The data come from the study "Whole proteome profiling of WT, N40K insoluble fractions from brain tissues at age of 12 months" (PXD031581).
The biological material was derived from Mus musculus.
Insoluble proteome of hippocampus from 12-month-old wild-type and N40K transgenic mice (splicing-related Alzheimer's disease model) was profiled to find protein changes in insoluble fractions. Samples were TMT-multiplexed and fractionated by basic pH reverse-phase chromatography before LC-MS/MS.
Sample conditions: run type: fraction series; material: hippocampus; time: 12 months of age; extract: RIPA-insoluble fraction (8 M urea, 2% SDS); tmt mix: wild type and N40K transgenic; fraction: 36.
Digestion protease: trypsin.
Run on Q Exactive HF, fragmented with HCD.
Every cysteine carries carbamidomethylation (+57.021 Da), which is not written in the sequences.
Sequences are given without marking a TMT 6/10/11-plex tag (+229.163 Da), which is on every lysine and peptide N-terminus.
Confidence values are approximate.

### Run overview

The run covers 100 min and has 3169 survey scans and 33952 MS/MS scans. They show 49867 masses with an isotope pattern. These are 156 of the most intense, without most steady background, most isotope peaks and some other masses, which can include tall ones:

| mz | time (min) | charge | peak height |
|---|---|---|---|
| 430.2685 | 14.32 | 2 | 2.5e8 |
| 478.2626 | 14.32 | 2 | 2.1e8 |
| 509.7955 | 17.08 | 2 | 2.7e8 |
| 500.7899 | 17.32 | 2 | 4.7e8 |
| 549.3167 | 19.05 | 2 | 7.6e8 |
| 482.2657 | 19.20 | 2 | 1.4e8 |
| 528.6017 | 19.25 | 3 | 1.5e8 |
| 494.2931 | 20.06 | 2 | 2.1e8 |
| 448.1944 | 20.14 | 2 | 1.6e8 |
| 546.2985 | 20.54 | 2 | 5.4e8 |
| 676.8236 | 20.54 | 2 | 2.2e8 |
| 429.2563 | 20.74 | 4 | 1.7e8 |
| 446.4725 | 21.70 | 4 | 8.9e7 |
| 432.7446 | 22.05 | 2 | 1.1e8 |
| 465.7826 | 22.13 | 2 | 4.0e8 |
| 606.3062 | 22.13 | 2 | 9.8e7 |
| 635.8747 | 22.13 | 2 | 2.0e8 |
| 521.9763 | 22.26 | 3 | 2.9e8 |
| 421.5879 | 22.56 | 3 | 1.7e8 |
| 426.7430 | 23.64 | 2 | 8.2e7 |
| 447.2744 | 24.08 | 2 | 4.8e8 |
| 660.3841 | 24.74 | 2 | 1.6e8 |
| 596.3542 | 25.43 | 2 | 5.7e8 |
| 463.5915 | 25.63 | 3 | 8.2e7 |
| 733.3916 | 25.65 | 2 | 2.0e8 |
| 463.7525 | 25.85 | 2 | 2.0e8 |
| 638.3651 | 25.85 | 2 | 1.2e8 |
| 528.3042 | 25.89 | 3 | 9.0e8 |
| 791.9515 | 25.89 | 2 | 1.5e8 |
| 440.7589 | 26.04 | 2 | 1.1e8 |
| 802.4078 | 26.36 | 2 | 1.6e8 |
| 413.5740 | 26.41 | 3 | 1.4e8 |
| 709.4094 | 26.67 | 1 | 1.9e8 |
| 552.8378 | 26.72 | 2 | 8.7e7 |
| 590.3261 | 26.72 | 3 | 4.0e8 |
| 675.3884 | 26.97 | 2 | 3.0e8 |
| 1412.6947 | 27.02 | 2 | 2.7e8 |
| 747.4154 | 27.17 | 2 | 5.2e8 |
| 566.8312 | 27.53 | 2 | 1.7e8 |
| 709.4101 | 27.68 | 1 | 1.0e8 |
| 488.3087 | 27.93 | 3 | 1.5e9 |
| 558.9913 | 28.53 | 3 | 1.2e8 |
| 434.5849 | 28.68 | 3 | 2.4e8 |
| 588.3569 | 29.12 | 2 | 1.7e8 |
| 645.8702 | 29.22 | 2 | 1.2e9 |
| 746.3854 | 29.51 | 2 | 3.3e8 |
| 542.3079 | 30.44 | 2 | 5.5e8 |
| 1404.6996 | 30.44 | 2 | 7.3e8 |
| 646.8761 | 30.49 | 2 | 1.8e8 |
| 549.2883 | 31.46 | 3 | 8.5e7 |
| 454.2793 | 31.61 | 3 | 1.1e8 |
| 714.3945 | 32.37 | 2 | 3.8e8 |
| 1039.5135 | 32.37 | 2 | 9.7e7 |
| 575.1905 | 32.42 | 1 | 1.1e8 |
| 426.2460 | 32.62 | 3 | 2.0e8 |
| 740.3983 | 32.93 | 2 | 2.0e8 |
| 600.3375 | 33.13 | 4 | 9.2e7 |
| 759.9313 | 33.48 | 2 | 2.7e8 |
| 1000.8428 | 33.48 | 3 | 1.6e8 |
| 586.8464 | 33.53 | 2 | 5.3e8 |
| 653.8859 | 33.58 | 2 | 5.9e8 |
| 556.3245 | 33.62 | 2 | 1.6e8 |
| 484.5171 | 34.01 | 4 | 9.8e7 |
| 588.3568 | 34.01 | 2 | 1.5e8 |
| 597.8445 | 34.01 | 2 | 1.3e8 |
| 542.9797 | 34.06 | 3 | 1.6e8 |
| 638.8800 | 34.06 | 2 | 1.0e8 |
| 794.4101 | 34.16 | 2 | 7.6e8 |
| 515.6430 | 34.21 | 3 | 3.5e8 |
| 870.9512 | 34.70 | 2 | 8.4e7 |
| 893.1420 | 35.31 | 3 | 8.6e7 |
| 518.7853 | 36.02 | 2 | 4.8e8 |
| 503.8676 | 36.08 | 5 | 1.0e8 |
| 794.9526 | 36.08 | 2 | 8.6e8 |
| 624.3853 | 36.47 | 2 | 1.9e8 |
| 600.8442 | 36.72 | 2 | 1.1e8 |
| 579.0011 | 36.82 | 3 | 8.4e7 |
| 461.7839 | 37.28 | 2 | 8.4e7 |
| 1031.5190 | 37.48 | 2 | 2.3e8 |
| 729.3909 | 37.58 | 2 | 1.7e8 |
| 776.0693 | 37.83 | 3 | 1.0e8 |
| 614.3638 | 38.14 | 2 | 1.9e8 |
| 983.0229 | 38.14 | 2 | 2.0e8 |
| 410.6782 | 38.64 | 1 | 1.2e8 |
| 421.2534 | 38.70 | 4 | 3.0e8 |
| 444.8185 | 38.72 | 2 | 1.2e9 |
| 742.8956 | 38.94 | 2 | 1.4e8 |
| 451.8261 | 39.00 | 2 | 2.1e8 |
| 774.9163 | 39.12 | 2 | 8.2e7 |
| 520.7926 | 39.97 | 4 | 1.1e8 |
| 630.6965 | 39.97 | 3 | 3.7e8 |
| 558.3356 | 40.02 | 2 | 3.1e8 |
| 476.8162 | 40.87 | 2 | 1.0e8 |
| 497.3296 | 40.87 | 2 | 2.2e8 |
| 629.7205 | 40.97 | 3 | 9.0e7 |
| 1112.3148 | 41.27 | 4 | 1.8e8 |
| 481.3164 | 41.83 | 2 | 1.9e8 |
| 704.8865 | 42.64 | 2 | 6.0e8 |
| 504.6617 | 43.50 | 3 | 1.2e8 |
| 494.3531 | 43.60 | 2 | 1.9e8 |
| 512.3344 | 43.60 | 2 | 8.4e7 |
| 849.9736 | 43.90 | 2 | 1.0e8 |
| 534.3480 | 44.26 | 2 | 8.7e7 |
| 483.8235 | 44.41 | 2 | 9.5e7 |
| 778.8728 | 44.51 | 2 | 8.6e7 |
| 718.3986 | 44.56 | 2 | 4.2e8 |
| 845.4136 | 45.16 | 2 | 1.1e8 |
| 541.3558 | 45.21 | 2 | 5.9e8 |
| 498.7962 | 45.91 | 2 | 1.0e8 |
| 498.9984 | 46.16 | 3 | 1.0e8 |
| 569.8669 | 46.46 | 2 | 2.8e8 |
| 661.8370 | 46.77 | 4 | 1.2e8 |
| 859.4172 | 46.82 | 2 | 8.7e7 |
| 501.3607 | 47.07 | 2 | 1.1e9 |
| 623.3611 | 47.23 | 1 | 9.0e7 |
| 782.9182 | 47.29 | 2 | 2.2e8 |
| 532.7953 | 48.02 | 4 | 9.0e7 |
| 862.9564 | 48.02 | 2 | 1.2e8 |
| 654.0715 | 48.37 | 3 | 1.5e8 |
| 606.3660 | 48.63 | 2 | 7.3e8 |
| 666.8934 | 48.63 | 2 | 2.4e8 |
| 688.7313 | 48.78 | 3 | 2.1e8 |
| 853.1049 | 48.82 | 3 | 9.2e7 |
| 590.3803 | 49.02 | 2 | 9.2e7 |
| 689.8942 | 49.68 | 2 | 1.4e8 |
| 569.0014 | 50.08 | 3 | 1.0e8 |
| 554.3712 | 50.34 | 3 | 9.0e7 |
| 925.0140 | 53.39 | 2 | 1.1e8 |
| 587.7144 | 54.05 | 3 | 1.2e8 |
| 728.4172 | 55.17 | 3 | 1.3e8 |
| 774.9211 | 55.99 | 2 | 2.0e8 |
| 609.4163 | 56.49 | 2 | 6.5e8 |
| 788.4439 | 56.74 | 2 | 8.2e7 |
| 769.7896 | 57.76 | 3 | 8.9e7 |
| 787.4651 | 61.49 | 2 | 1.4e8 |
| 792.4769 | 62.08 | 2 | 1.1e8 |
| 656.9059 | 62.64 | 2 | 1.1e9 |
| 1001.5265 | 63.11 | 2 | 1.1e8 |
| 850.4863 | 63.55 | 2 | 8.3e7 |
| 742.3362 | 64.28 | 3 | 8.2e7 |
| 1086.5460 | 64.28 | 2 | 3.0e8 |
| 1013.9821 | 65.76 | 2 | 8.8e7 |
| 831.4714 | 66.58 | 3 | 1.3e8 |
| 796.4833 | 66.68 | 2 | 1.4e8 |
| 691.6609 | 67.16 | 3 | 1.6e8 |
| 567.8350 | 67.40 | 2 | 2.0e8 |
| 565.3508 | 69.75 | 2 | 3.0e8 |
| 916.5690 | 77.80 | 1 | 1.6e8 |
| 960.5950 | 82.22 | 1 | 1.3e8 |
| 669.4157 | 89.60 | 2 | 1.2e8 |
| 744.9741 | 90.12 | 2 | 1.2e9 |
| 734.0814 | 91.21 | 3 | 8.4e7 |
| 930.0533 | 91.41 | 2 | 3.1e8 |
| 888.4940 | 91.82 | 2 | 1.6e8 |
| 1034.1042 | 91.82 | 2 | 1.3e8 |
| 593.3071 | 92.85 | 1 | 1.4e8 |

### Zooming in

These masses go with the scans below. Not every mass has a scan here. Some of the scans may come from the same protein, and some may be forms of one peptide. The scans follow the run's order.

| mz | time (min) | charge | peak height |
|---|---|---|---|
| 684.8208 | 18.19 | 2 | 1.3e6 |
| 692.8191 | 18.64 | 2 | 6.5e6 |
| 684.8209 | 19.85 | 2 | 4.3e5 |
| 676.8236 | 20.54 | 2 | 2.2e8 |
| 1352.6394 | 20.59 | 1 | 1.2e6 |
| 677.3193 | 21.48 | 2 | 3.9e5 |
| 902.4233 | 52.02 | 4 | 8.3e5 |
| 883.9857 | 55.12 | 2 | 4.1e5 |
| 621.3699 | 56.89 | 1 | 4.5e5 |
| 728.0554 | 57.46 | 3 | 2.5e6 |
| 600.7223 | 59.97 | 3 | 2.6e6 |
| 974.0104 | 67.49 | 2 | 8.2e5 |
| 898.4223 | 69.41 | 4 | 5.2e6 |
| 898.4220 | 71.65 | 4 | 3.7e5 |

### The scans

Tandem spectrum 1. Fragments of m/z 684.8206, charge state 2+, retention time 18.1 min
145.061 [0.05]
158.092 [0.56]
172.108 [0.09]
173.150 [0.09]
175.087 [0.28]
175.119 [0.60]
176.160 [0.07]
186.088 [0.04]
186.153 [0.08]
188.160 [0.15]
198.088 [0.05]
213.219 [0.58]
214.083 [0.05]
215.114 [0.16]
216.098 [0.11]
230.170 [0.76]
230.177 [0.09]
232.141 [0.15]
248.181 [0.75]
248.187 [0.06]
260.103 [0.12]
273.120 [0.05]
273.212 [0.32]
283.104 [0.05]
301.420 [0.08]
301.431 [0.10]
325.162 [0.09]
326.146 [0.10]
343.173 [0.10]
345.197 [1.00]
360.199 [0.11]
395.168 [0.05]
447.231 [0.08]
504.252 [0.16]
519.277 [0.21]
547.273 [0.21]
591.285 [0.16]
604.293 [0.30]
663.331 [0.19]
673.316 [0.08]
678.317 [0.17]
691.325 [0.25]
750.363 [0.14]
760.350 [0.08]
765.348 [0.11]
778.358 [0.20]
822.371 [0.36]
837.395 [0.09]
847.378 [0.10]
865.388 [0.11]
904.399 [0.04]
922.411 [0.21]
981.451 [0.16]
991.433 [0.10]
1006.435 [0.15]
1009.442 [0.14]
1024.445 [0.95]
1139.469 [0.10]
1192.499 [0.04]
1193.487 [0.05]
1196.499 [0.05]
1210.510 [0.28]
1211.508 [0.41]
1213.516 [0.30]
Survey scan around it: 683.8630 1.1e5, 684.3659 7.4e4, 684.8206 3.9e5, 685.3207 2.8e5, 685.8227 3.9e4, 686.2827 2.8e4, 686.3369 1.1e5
Proposed peptides:
* DW(ox)GSSSGSQGR 90%
Fragment assignments: int(GS) at 145.061; y1-NH3 at 158.092; y1 at 175.119; int(QG) at 186.088; int(SQ-H2O) at 198.088; y2-NH3 at 215.114; int(SQ) at 216.098; tag ion at 230.170; y2 at 232.141; int(W(ox)G) at 260.103; int(GSQ) at 273.120; y3-NH3 at 343.173; b1 at 345.197; y3 at 360.199; y4 at 447.231; y5 at 504.252; a2 at 519.277; b2 at 547.273; y6 at 591.285; b3 at 604.293; a4 at 663.331; b4-H2O at 673.316; y7 at 678.317; b4 at 691.325; a5 at 750.363; b5-H2O at 760.350; y8 at 765.348; b5 at 778.358; y9 at 822.371; a6 at 837.395; b6-H2O at 847.378; b6 at 865.388; b7-H2O at 904.399; b7 at 922.411; a8 at 981.451; b8-H2O at 991.433; y10-H2O at 1006.435; b8 at 1009.442; y10 at 1024.445

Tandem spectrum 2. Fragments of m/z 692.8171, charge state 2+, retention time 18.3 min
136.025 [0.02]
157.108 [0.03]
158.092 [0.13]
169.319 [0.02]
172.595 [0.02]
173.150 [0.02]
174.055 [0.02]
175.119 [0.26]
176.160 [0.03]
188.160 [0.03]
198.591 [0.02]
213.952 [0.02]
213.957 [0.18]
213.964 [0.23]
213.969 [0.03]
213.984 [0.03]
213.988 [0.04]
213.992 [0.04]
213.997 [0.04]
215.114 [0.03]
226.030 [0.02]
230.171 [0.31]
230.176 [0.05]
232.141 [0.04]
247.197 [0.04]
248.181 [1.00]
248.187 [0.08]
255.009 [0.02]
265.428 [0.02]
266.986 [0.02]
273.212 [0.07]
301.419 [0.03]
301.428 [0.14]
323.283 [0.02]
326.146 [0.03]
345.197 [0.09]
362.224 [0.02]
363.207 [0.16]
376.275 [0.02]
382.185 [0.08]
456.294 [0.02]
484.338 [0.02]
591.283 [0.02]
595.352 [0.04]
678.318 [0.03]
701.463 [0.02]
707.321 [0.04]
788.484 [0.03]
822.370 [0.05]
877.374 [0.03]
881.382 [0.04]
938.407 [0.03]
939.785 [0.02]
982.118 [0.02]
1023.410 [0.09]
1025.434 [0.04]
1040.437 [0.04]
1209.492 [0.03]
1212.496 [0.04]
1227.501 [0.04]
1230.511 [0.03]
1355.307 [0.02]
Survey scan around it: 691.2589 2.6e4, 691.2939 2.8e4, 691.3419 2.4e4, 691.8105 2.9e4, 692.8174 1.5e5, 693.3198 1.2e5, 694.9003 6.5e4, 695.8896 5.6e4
Against scan 1, this peptide measures about 15.99 Da heavier. The peaks in common include that scan's b1, y1, y2, y6, y7 and y9. Shifted by that mass: scan 1's b4 to 707.321, b6 to 881.382, b7 to 938.407, b8 to 1025.434, y10 to 1040.437.
Proposed peptides:
* DW(diox)GSSSGSQGR 90%
Fragment assignments: y1-H2O at 157.108; y1-NH3 at 158.092; y1 at 175.119; y2-NH3 at 215.114; tag ion at 230.171; y2 at 232.141; b1 at 345.197; y6 at 591.283; y7 at 678.318; b4 at 707.321; y9 at 822.370; b6 at 881.382; b7 at 938.407; y10-NH3 at 1023.410; b8 at 1025.434; y10 at 1040.437

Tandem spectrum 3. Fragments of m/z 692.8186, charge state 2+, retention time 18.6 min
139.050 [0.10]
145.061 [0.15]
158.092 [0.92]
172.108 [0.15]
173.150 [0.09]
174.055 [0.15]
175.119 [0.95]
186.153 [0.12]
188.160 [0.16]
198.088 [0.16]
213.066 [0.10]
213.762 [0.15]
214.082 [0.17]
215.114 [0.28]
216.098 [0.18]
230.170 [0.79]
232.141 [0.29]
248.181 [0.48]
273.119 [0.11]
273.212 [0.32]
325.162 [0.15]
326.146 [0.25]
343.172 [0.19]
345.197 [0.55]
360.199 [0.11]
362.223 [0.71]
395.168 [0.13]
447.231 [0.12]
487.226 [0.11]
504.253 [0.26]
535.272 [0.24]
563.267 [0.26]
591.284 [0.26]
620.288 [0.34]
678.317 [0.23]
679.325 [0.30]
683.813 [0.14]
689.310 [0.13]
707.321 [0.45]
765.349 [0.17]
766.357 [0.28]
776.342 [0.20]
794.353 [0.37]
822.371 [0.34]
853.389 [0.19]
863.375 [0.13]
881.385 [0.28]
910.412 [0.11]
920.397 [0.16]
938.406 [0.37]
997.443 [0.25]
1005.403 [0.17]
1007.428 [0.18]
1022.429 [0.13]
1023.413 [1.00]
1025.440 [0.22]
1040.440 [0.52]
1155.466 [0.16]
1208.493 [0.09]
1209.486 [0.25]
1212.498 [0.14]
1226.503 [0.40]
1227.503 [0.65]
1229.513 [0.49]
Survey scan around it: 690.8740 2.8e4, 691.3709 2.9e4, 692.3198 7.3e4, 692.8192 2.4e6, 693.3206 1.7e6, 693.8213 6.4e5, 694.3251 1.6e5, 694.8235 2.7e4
Same precursor as scan 2 and at about the same time. Recurring here: scan 2's b7, b8, y1, y2, y6, y7, y9 and y10.
Proposed peptides:
* DW(diox)GSSSGSQGR 90%
Fragment assignments: int(GS) at 145.061; y1-NH3 at 158.092; y1 at 175.119; int(SQ-H2O) at 198.088; y2-NH3 at 215.114; int(SQ) at 216.098; tag ion at 230.170; y2 at 232.141; int(GSQ) at 273.119; y3-NH3 at 343.172; b1 at 345.197; y3 at 360.199; y4 at 447.231; y5-NH3 at 487.226; y5 at 504.253; a2 at 535.272; b2 at 563.267; y6 at 591.284; b3 at 620.288; y7 at 678.317; a4 at 679.325; prec-H2O(2+) at 683.813; b4-H2O at 689.310; b4 at 707.321; y8 at 765.349; a5 at 766.357; b5-H2O at 776.342; b5 at 794.353; y9 at 822.371; a6 at 853.389; b6-H2O at 863.375; b6 at 881.385; a7 at 910.412; b7-H2O at 920.397; b7 at 938.406; a8 at 997.443; b8-H2O at 1007.428; y10-H2O at 1022.429; y10-NH3 at 1023.413; b8 at 1025.440; y10 at 1040.440

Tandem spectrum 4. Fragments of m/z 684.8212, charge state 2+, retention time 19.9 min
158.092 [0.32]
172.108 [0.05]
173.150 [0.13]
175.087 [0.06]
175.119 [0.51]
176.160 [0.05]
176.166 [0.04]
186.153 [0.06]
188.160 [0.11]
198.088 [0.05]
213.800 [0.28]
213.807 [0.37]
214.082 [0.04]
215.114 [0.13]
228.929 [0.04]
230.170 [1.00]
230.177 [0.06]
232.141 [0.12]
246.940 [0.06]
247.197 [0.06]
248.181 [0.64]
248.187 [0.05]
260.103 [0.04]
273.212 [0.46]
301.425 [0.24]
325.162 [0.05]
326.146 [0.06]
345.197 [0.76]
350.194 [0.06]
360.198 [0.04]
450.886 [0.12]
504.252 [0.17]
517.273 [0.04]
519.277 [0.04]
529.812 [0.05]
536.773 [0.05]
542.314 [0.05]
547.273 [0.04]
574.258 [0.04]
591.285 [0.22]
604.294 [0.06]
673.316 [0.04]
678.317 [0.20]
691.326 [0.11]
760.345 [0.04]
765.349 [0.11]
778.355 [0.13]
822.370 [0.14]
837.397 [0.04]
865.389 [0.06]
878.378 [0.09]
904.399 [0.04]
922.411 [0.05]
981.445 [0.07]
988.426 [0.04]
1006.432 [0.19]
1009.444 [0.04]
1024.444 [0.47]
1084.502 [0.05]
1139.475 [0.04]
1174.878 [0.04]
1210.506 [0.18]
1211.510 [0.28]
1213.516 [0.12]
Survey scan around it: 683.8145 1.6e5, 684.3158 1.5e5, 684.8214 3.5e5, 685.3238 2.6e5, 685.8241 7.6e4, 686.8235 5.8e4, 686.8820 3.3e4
Same precursor as scan 1, but 2 min later. Recurring here: scan 1's y2, y3, y5, y6, y7, y8, y9 and y10.
Proposed peptides:
* DW(ox)GSSSGSQGR 90%
Fragment assignments: y1-NH3 at 158.092; y1 at 175.119; y2-NH3 at 215.114; tag ion at 230.170; y2 at 232.141; int(W(ox)G) at 260.103; b1 at 345.197; y3 at 360.198; y5 at 504.252; a2 at 519.277; b2 at 547.273; y6-NH3 at 574.258; y6 at 591.285; b3 at 604.294; b4-H2O at 673.316; y7 at 678.317; b4 at 691.326; b5-H2O at 760.345; y8 at 765.349; b5 at 778.355; y9 at 822.370; a6 at 837.397; b6 at 865.389; b7-H2O at 904.399; b7 at 922.411; a8 at 981.445; y10-H2O at 1006.432; b8 at 1009.444; y10 at 1024.444

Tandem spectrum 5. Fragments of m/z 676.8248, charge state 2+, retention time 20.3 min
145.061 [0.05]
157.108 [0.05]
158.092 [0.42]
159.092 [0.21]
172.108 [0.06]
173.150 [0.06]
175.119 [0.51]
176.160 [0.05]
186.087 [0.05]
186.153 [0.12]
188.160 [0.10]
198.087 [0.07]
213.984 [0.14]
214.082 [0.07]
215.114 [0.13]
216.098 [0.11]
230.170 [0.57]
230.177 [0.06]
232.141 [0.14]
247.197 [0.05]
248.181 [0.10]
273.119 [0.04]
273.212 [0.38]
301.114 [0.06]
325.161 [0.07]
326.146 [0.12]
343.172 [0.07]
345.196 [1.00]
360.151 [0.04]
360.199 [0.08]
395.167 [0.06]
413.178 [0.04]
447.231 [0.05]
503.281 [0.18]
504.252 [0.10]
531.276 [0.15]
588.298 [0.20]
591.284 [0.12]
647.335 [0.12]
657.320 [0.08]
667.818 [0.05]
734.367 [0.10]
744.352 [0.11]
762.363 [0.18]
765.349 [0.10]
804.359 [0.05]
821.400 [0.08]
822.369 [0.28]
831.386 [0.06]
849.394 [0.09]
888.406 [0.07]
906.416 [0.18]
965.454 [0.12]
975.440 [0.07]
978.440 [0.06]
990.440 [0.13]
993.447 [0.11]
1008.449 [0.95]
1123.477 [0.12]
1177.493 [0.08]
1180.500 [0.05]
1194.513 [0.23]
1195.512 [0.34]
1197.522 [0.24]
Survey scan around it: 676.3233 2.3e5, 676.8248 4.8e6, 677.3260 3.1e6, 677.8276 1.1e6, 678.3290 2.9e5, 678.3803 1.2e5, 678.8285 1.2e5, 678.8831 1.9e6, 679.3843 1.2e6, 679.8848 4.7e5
Compared with scan 1, this peptide measures about 15.99 Da lighter. Shared peaks include scan 1's y1, y2, y3, y4, y5, y6, y8 and y9. Shifted by that mass: scan 1's b2 to 531.276, b3 to 588.298, b5 to 762.363, b6 to 849.394, b7 to 906.416.
Proposed peptides:
* DWGSSSGSQGR 99%
Fragment assignments: int(GS) at 145.061; y1-H2O at 157.108; y1-NH3 at 158.092; immonium W at 159.092; y1 at 175.119; int(QG) at 186.087; int(SQ-H2O) at 198.087; y2-NH3 at 215.114; int(SQ) at 216.098; tag ion at 230.170; y2 at 232.141; int(GSQ) at 273.119; y3-NH3 at 343.172; b1 at 345.196; int(SGSQ) at 360.151; y3 at 360.199; y4 at 447.231; a2 at 503.281; y5 at 504.252; b2 at 531.276; b3 at 588.298; y6 at 591.284; b4-H2O at 657.320; prec-H2O(2+) at 667.818; a5 at 734.367; b5-H2O at 744.352; b5 at 762.363; y8 at 765.349; y9-H2O at 804.359; a6 at 821.400; y9 at 822.369; b6-H2O at 831.386; b6 at 849.394; b7-H2O at 888.406; b7 at 906.416; a8 at 965.454; b8-H2O at 975.440; y10-H2O at 990.440; b8 at 993.447; y10 at 1008.449

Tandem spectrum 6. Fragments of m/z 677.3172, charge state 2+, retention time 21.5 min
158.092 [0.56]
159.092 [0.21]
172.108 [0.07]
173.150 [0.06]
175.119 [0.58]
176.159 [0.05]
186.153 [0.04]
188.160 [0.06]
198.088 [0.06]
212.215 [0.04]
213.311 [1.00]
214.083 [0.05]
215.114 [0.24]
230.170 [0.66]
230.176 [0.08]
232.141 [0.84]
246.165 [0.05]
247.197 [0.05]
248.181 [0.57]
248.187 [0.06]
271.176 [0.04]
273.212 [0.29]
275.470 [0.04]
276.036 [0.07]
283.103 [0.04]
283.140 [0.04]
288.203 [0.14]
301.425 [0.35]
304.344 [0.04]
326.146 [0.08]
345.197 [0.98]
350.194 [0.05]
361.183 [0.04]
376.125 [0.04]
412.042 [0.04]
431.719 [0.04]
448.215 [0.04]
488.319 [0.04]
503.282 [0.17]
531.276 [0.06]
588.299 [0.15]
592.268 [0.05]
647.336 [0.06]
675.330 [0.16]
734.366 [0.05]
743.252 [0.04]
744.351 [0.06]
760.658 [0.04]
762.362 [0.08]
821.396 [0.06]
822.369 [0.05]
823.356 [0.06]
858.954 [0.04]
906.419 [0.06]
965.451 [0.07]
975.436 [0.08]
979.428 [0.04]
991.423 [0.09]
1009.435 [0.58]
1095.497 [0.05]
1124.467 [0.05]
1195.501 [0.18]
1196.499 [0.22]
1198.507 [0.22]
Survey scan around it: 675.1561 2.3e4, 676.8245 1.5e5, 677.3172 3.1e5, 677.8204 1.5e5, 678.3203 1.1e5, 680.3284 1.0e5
Relative to scan 5, the neutral mass is about 0.98 Da heavier. Shared peaks include that scan's b1, b2, b3, b5, b7, y1 and y2. Shifted by that mass: scan 5's y3 to 361.183, y4 to 448.215, y6 to 592.268, y9 to 823.356, y10 to 1009.435.
Proposed peptides:
* DWGSSSGSQ(deam)GR 99%
Fragment assignments: y1-NH3 at 158.092; immonium W at 159.092; y1 at 175.119; y2-NH3 at 215.114; tag ion at 230.170; y2 at 232.141; b1 at 345.197; y3 at 361.183; y4 at 448.215; a2 at 503.282; b2 at 531.276; b3 at 588.299; y6 at 592.268; a4 at 647.336; b4 at 675.330; a5 at 734.366; b5-H2O at 744.351; b5 at 762.362; y9 at 823.356; b7 at 906.419; b8-H2O at 975.436; y10-H2O at 991.423; y10 at 1009.435

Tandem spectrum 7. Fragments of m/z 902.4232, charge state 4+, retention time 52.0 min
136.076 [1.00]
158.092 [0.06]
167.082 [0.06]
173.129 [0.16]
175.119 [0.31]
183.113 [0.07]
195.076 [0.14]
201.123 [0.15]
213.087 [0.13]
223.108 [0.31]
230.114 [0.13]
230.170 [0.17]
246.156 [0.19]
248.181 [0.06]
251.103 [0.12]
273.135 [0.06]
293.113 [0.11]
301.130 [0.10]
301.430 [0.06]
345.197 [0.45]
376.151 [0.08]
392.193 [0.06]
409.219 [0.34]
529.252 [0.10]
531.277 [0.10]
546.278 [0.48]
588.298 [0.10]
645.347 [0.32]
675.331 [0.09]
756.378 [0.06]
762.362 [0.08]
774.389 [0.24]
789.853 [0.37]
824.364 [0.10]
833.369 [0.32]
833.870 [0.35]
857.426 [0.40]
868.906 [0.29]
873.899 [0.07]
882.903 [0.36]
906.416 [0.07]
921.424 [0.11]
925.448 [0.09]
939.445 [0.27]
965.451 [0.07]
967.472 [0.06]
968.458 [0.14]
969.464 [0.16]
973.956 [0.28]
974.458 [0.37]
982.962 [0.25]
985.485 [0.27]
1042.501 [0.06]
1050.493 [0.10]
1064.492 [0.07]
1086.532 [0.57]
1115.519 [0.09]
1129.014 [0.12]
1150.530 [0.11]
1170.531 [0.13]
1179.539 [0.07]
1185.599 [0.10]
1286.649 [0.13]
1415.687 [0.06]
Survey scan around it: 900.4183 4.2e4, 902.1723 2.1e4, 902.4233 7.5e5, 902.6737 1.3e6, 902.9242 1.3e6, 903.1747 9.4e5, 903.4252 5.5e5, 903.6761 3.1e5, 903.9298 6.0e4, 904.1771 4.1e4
Relative to scan 5, this peptide measures about 2254.03 Da heavier. The peaks in common include scan 5's b1, b2, b3, b5, b7 and y1.
Proposed peptides:
* DWGSSSGSQGREDSVLSYETVTQM(ox)EVHYAR 99%
Fragment assignments: immonium Y at 136.076; y1-NH3 at 158.092; int(LS-CO) at 173.129; y1 at 175.119; int(LS-H2O) at 183.113; int(LS) at 201.123; int(SY-CO) at 223.108; int(TQ) at 230.114; tag ion at 230.170; y2 at 246.156; int(SY) at 251.103; int(HY-CO) at 273.135; int(YE) at 293.113; int(HY) at 301.130; b1 at 345.197; int(M(ox)EV) at 376.151; y3-NH3 at 392.193; y3 at 409.219; y4-NH3 at 529.252; b2 at 531.277; y4 at 546.278; b3 at 588.298; y5 at 645.347; b4 at 675.331; y6-H2O at 756.378; b5 at 762.362; y6 at 774.389; b13(2+) at 789.853; b14-H2O(2+) at 824.364; b14(2+) at 833.369; b14(2+) 13C at 833.870; y7-CH4SO at 857.426; b15-H2O(2+) at 873.899; b15(2+) at 882.903; b7 at 906.416; y7 at 921.424; b16(2+) at 939.445; b17-H2O(2+) at 973.956; b17-H2O(2+) 13C at 974.458; b17(2+) at 982.962; y8-CH4SO at 985.485; b18(2+) at 1064.492; y9-CH4SO at 1086.532; b19(2+) at 1129.014; y9 at 1150.530; b20-H2O(2+) at 1170.531; b20(2+) at 1179.539; y10-CH4SO at 1185.599; y11-CH4SO at 1286.649; y12-CH4SO at 1415.687

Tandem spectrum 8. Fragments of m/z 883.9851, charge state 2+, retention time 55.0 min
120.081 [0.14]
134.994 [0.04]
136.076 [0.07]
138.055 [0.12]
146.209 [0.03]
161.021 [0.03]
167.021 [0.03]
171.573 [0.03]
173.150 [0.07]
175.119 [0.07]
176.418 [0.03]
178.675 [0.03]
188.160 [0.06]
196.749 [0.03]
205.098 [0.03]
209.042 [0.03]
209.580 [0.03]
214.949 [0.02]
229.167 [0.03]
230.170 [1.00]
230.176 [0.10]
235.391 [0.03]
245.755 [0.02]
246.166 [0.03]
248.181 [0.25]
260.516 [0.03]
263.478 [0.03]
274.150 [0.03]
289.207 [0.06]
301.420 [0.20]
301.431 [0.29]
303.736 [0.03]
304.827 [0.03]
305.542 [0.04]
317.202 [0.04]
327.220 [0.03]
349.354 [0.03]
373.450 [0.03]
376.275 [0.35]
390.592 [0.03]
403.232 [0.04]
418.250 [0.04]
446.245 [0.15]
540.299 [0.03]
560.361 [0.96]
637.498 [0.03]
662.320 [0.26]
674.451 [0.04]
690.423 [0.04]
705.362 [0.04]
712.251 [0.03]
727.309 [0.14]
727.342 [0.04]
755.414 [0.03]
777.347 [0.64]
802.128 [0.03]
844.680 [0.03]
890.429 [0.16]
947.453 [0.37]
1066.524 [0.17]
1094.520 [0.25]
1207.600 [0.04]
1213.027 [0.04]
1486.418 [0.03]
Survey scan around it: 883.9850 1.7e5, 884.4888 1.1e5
Proposed peptides:
* SETDDIGFIPSK 99%
Fragment assignments: immonium F at 120.081; int(GF) at 205.098; tag ion at 230.170; a1 at 289.207; b1 at 317.202; y1 at 376.275; a2 at 418.250; b2 at 446.245; y3 at 560.361; b4 at 662.320; b5 at 777.347; b6 at 890.429; b7 at 947.453; a8 at 1066.524; b8 at 1094.520; b9 at 1207.600

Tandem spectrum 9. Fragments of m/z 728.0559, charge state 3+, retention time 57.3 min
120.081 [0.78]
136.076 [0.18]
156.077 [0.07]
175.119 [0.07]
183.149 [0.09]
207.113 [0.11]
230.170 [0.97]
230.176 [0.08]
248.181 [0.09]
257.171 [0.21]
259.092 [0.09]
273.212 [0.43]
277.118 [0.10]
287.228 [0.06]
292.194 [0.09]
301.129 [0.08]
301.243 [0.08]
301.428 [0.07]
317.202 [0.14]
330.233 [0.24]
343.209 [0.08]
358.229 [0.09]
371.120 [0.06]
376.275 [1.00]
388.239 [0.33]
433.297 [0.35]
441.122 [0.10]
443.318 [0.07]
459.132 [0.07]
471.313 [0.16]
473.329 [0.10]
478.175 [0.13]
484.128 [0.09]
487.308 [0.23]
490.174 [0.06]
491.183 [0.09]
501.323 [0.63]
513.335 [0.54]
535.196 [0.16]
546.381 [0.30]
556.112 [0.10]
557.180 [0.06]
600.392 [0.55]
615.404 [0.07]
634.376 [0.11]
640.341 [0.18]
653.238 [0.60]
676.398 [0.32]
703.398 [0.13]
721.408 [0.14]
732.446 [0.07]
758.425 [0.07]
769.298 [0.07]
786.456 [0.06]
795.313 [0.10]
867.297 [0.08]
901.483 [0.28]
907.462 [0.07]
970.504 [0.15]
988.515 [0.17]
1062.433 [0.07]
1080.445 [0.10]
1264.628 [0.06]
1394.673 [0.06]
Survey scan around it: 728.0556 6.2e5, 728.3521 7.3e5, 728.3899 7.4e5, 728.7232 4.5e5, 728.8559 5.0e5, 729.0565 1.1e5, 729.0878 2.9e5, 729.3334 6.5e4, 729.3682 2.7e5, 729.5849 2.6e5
Proposed peptides:
* SAIVEGDSFEEIYHK 99%
Fragment assignments: immonium F at 120.081; immonium Y at 136.076; tag ion at 230.170; y2(2+) at 257.171; int(EE) at 259.092; int(FE) at 277.118; int(YH) at 301.129; b1 at 317.202; y1 at 376.275; b2 at 388.239; a3 at 473.329; b3 at 501.323; y2 at 513.335; b4 at 600.392; y3 at 676.398; b6 at 786.456; b7 at 901.483; b8-H2O at 970.504; b8 at 988.515; b10 at 1264.628

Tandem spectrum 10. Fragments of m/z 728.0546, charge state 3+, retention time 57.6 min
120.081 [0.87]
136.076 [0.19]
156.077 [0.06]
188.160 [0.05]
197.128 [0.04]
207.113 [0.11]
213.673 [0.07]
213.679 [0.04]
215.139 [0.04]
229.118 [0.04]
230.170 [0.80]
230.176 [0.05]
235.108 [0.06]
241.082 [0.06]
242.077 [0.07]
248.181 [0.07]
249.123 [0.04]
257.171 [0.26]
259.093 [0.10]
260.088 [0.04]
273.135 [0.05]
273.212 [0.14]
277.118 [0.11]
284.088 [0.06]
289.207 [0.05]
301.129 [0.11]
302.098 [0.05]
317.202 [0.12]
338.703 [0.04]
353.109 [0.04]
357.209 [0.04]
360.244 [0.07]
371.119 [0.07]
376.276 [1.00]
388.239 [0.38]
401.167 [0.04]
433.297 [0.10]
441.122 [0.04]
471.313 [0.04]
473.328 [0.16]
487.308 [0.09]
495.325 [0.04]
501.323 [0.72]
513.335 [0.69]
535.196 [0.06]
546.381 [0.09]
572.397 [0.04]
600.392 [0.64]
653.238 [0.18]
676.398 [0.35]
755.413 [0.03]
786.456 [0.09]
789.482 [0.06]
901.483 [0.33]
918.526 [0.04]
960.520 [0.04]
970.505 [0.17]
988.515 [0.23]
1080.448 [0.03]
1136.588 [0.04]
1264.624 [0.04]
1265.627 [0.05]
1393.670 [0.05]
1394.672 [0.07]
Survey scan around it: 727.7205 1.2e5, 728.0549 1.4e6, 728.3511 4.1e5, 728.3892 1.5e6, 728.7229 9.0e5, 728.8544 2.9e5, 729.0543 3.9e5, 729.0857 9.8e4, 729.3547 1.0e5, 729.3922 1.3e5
Same precursor as scan 9 and at about the same time. Recurring here: that scan's b6, b7, b8, b10, y1, y2, y2(2+) and y3.
Proposed peptides:
* SAIVEGDSFEEIYHK 99%
Fragment assignments: immonium F at 120.081; immonium Y at 136.076; int(SF-CO) at 207.113; int(VE) at 229.118; tag ion at 230.170; int(SF) at 235.108; int(EE-H2O) at 241.082; int(GDS-H2O) at 242.077; int(FE-CO) at 249.123; y2(2+) at 257.171; int(EE) at 259.093; int(GDS) at 260.088; int(YH-CO) at 273.135; int(FE) at 277.118; int(EGD-H2O) at 284.088; a1 at 289.207; int(YH) at 301.129; int(EGD) at 302.098; b1 at 317.202; y3(2+) at 338.703; a2 at 360.244; y1 at 376.276; b2 at 388.239; int(VEGD) at 401.167; a3 at 473.328; y2-H2O at 495.325; b3 at 501.323; y2 at 513.335; a4 at 572.397; b4 at 600.392; y3 at 676.398; b6 at 786.456; y4 at 789.482; b7 at 901.483; y5 at 918.526; a8 at 960.520; b8-H2O at 970.505; b8 at 988.515; b10 at 1264.624; b10 13C at 1265.627; b11 at 1393.670; b11 13C at 1394.672

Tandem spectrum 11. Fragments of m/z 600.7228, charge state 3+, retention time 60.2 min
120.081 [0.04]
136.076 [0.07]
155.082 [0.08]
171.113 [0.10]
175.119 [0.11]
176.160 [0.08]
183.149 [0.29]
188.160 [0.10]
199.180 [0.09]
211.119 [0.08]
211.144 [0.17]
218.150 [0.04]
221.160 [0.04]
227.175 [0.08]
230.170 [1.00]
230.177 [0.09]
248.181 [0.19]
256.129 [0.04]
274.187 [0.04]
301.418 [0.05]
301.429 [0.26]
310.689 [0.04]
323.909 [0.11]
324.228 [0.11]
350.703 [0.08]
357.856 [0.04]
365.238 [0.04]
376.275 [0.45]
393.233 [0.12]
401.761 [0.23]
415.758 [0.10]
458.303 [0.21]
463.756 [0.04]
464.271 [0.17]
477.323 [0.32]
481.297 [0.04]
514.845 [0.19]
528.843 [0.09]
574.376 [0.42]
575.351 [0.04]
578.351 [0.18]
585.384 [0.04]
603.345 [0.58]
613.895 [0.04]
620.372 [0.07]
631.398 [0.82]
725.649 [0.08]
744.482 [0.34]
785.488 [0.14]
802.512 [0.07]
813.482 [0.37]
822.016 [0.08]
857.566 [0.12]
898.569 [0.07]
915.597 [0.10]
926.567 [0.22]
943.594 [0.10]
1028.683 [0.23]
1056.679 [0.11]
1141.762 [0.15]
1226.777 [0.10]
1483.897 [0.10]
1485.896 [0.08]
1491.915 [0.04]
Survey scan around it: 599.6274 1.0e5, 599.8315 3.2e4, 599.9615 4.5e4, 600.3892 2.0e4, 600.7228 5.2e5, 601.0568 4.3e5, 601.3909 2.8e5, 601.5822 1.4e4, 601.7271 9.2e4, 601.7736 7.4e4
Proposed peptides:
* YARPIIILGPTK 99%
Fragment assignments: immonium Y at 136.076; int(GP) at 155.082; int(LG) at 171.113; int(PI-CO) at 183.149; int(II-CO) at 199.180; int(PI) at 211.144; int(II) at 227.175; tag ion at 230.170; int(GPT) at 256.129; b3(2+) at 310.689; int(PII) at 324.228; b4-NH3(2+) at 350.703; a1 at 365.238; y1 at 376.275; b1 at 393.233; b5(2+) at 415.758; b2 at 464.271; y2 at 477.323; b7(2+) at 528.843; y3 at 574.376; b8(2+) at 585.384; b3-NH3 at 603.345; b9(2+) at 613.895; b3 at 620.372; y4 at 631.398; y5 at 744.482; b5-NH3 at 813.482; y6 at 857.566; a6 at 915.597; b6-NH3 at 926.567; b6 at 943.594; a7 at 1028.683; b7 at 1056.679; b9 at 1226.777

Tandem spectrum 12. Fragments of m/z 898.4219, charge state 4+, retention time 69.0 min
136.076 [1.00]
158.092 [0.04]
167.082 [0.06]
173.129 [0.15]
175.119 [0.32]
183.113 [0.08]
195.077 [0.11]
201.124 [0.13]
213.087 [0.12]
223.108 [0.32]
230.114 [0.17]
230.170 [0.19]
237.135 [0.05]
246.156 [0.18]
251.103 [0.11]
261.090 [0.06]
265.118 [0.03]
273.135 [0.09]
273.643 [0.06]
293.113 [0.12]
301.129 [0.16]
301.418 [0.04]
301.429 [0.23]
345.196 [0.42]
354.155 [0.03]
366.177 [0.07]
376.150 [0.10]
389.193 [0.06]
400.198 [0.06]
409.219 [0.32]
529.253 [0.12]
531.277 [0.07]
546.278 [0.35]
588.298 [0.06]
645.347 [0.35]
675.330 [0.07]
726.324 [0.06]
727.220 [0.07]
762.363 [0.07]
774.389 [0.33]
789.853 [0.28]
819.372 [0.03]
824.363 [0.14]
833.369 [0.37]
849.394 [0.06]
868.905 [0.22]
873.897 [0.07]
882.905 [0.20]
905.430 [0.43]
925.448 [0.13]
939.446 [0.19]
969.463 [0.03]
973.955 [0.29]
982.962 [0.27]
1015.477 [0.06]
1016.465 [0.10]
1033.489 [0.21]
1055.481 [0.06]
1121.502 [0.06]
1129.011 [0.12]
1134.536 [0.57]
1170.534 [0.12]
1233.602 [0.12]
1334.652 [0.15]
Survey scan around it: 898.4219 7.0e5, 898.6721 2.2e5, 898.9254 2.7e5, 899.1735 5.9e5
Against scan 7, the neutral mass is about 16.01 Da lighter. Recurring here: scan 7's b17(2+), b19(2+), y1, y2, y3, y4, y5 and y6. Moved by the same mass: scan 7's y7 to 905.430, y9 to 1134.536.
Proposed peptides:
* DWGSSSGSQGREDSVLSYETVTQMEVHYAR 99%
Fragment assignments: immonium Y at 136.076; y1-NH3 at 158.092; int(LS-CO) at 173.129; y1 at 175.119; int(LS-H2O) at 183.113; int(LS) at 201.124; int(SY-CO) at 223.108; int(TQ) at 230.114; tag ion at 230.170; int(VH) at 237.135; y2 at 246.156; int(SY) at 251.103; int(ME) at 261.090; int(YE-CO) at 265.118; int(HY-CO) at 273.135; y4(2+) at 273.643; int(YE) at 293.113; int(HY) at 301.129; b1 at 345.196; int(EVH) at 366.177; int(VHY) at 400.198; y3 at 409.219; y4-NH3 at 529.253; b2 at 531.277; y4 at 546.278; b3 at 588.298; y5 at 645.347; b4 at 675.330; b5 at 762.363; y6 at 774.389; b13(2+) at 789.853; b14-H2O(2+) at 824.363; b14(2+) at 833.369; b6 at 849.394; b15-H2O(2+) at 873.897; b15(2+) at 882.905; y7 at 905.430; b16(2+) at 939.446; b17-H2O(2+) at 973.955; b17(2+) at 982.962; y8-H2O at 1015.477; y8-NH3 at 1016.465; y8 at 1033.489; b18-H2O(2+) at 1055.481; b9 at 1121.502; b19(2+) at 1129.011; y9 at 1134.536; b20-H2O(2+) at 1170.534; y10 at 1233.602

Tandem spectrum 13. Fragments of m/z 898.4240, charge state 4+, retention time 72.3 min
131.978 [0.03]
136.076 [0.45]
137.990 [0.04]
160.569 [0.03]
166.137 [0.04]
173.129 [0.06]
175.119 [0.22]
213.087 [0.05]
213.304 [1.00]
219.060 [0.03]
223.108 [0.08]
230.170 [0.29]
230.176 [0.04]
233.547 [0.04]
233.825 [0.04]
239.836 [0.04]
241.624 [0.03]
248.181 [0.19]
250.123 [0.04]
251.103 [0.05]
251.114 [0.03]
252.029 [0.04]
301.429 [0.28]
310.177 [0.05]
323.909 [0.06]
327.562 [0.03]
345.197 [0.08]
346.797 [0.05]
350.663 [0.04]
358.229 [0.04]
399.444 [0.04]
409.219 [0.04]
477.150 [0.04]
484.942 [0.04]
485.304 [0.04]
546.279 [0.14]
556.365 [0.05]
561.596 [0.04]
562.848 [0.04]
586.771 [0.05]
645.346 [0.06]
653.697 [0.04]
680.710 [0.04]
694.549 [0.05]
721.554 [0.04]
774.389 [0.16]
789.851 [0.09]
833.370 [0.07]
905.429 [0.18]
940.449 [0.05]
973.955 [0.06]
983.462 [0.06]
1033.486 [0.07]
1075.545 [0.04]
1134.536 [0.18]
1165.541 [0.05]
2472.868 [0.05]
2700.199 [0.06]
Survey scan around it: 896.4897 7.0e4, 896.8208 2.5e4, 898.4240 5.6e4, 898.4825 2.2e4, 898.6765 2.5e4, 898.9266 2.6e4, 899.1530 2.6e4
Same precursor as scan 12, but 3 min later. Shared peaks include scan 12's y1, y3, y4, y5, y6, y7, y8 and y9.
Proposed peptides:
* DWGSSSGSQGREDSVLSYETVTQMEVHYAR 90%
Fragment assignments: immonium Y at 136.076; y1 at 175.119; tag ion at 230.170; b1 at 345.197; y3 at 409.219; y4 at 546.279; y5 at 645.346; y6 at 774.389; b13(2+) at 789.851; b14(2+) at 833.370; y7 at 905.429; b17-H2O(2+) at 973.955; y8 at 1033.486; y9 at 1134.536

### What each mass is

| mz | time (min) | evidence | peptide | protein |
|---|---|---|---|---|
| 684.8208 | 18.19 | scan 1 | DW(ox)GSSSGSQGR | Dlg4 |
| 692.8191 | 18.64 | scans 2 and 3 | DW(diox)GSSSGSQGR | Dlg4 |
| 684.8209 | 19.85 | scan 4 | DW(ox)GSSSGSQGR | Dlg4 |
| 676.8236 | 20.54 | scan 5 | DWGSSSGSQGR | Dlg4 |
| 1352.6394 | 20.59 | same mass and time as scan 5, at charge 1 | DWGSSSGSQGR | Dlg4 |
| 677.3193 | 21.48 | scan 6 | DWGSSSGSQ(deam)GR | Dlg4 |
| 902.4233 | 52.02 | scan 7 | DWGSSSGSQGREDSVLSYETVTQM(ox)EVHYAR | Dlg4 |
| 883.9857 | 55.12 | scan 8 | SETDDIGFIPSK | Dlg4 |
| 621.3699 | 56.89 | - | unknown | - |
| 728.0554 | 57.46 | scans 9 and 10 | SAIVEGDSFEEIYHK | Dlg4 |
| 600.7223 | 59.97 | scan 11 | YARPIIILGPTK | Dlg4 |
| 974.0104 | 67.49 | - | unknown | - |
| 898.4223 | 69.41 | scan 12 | DWGSSSGSQGREDSVLSYETVTQMEVHYAR | Dlg4 |
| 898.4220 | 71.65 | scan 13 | DWGSSSGSQGREDSVLSYETVTQMEVHYAR | Dlg4 |

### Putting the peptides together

- Scans 1, 2, 3, 4, 5, 6, 7, 8, 9, 10, 11, 12 and 13: 5 peptides of Disks large homolog 4 (Dlg4, Q62108). These scans cover residues 480-491, 506-544 and 689-703 of its 724 residues.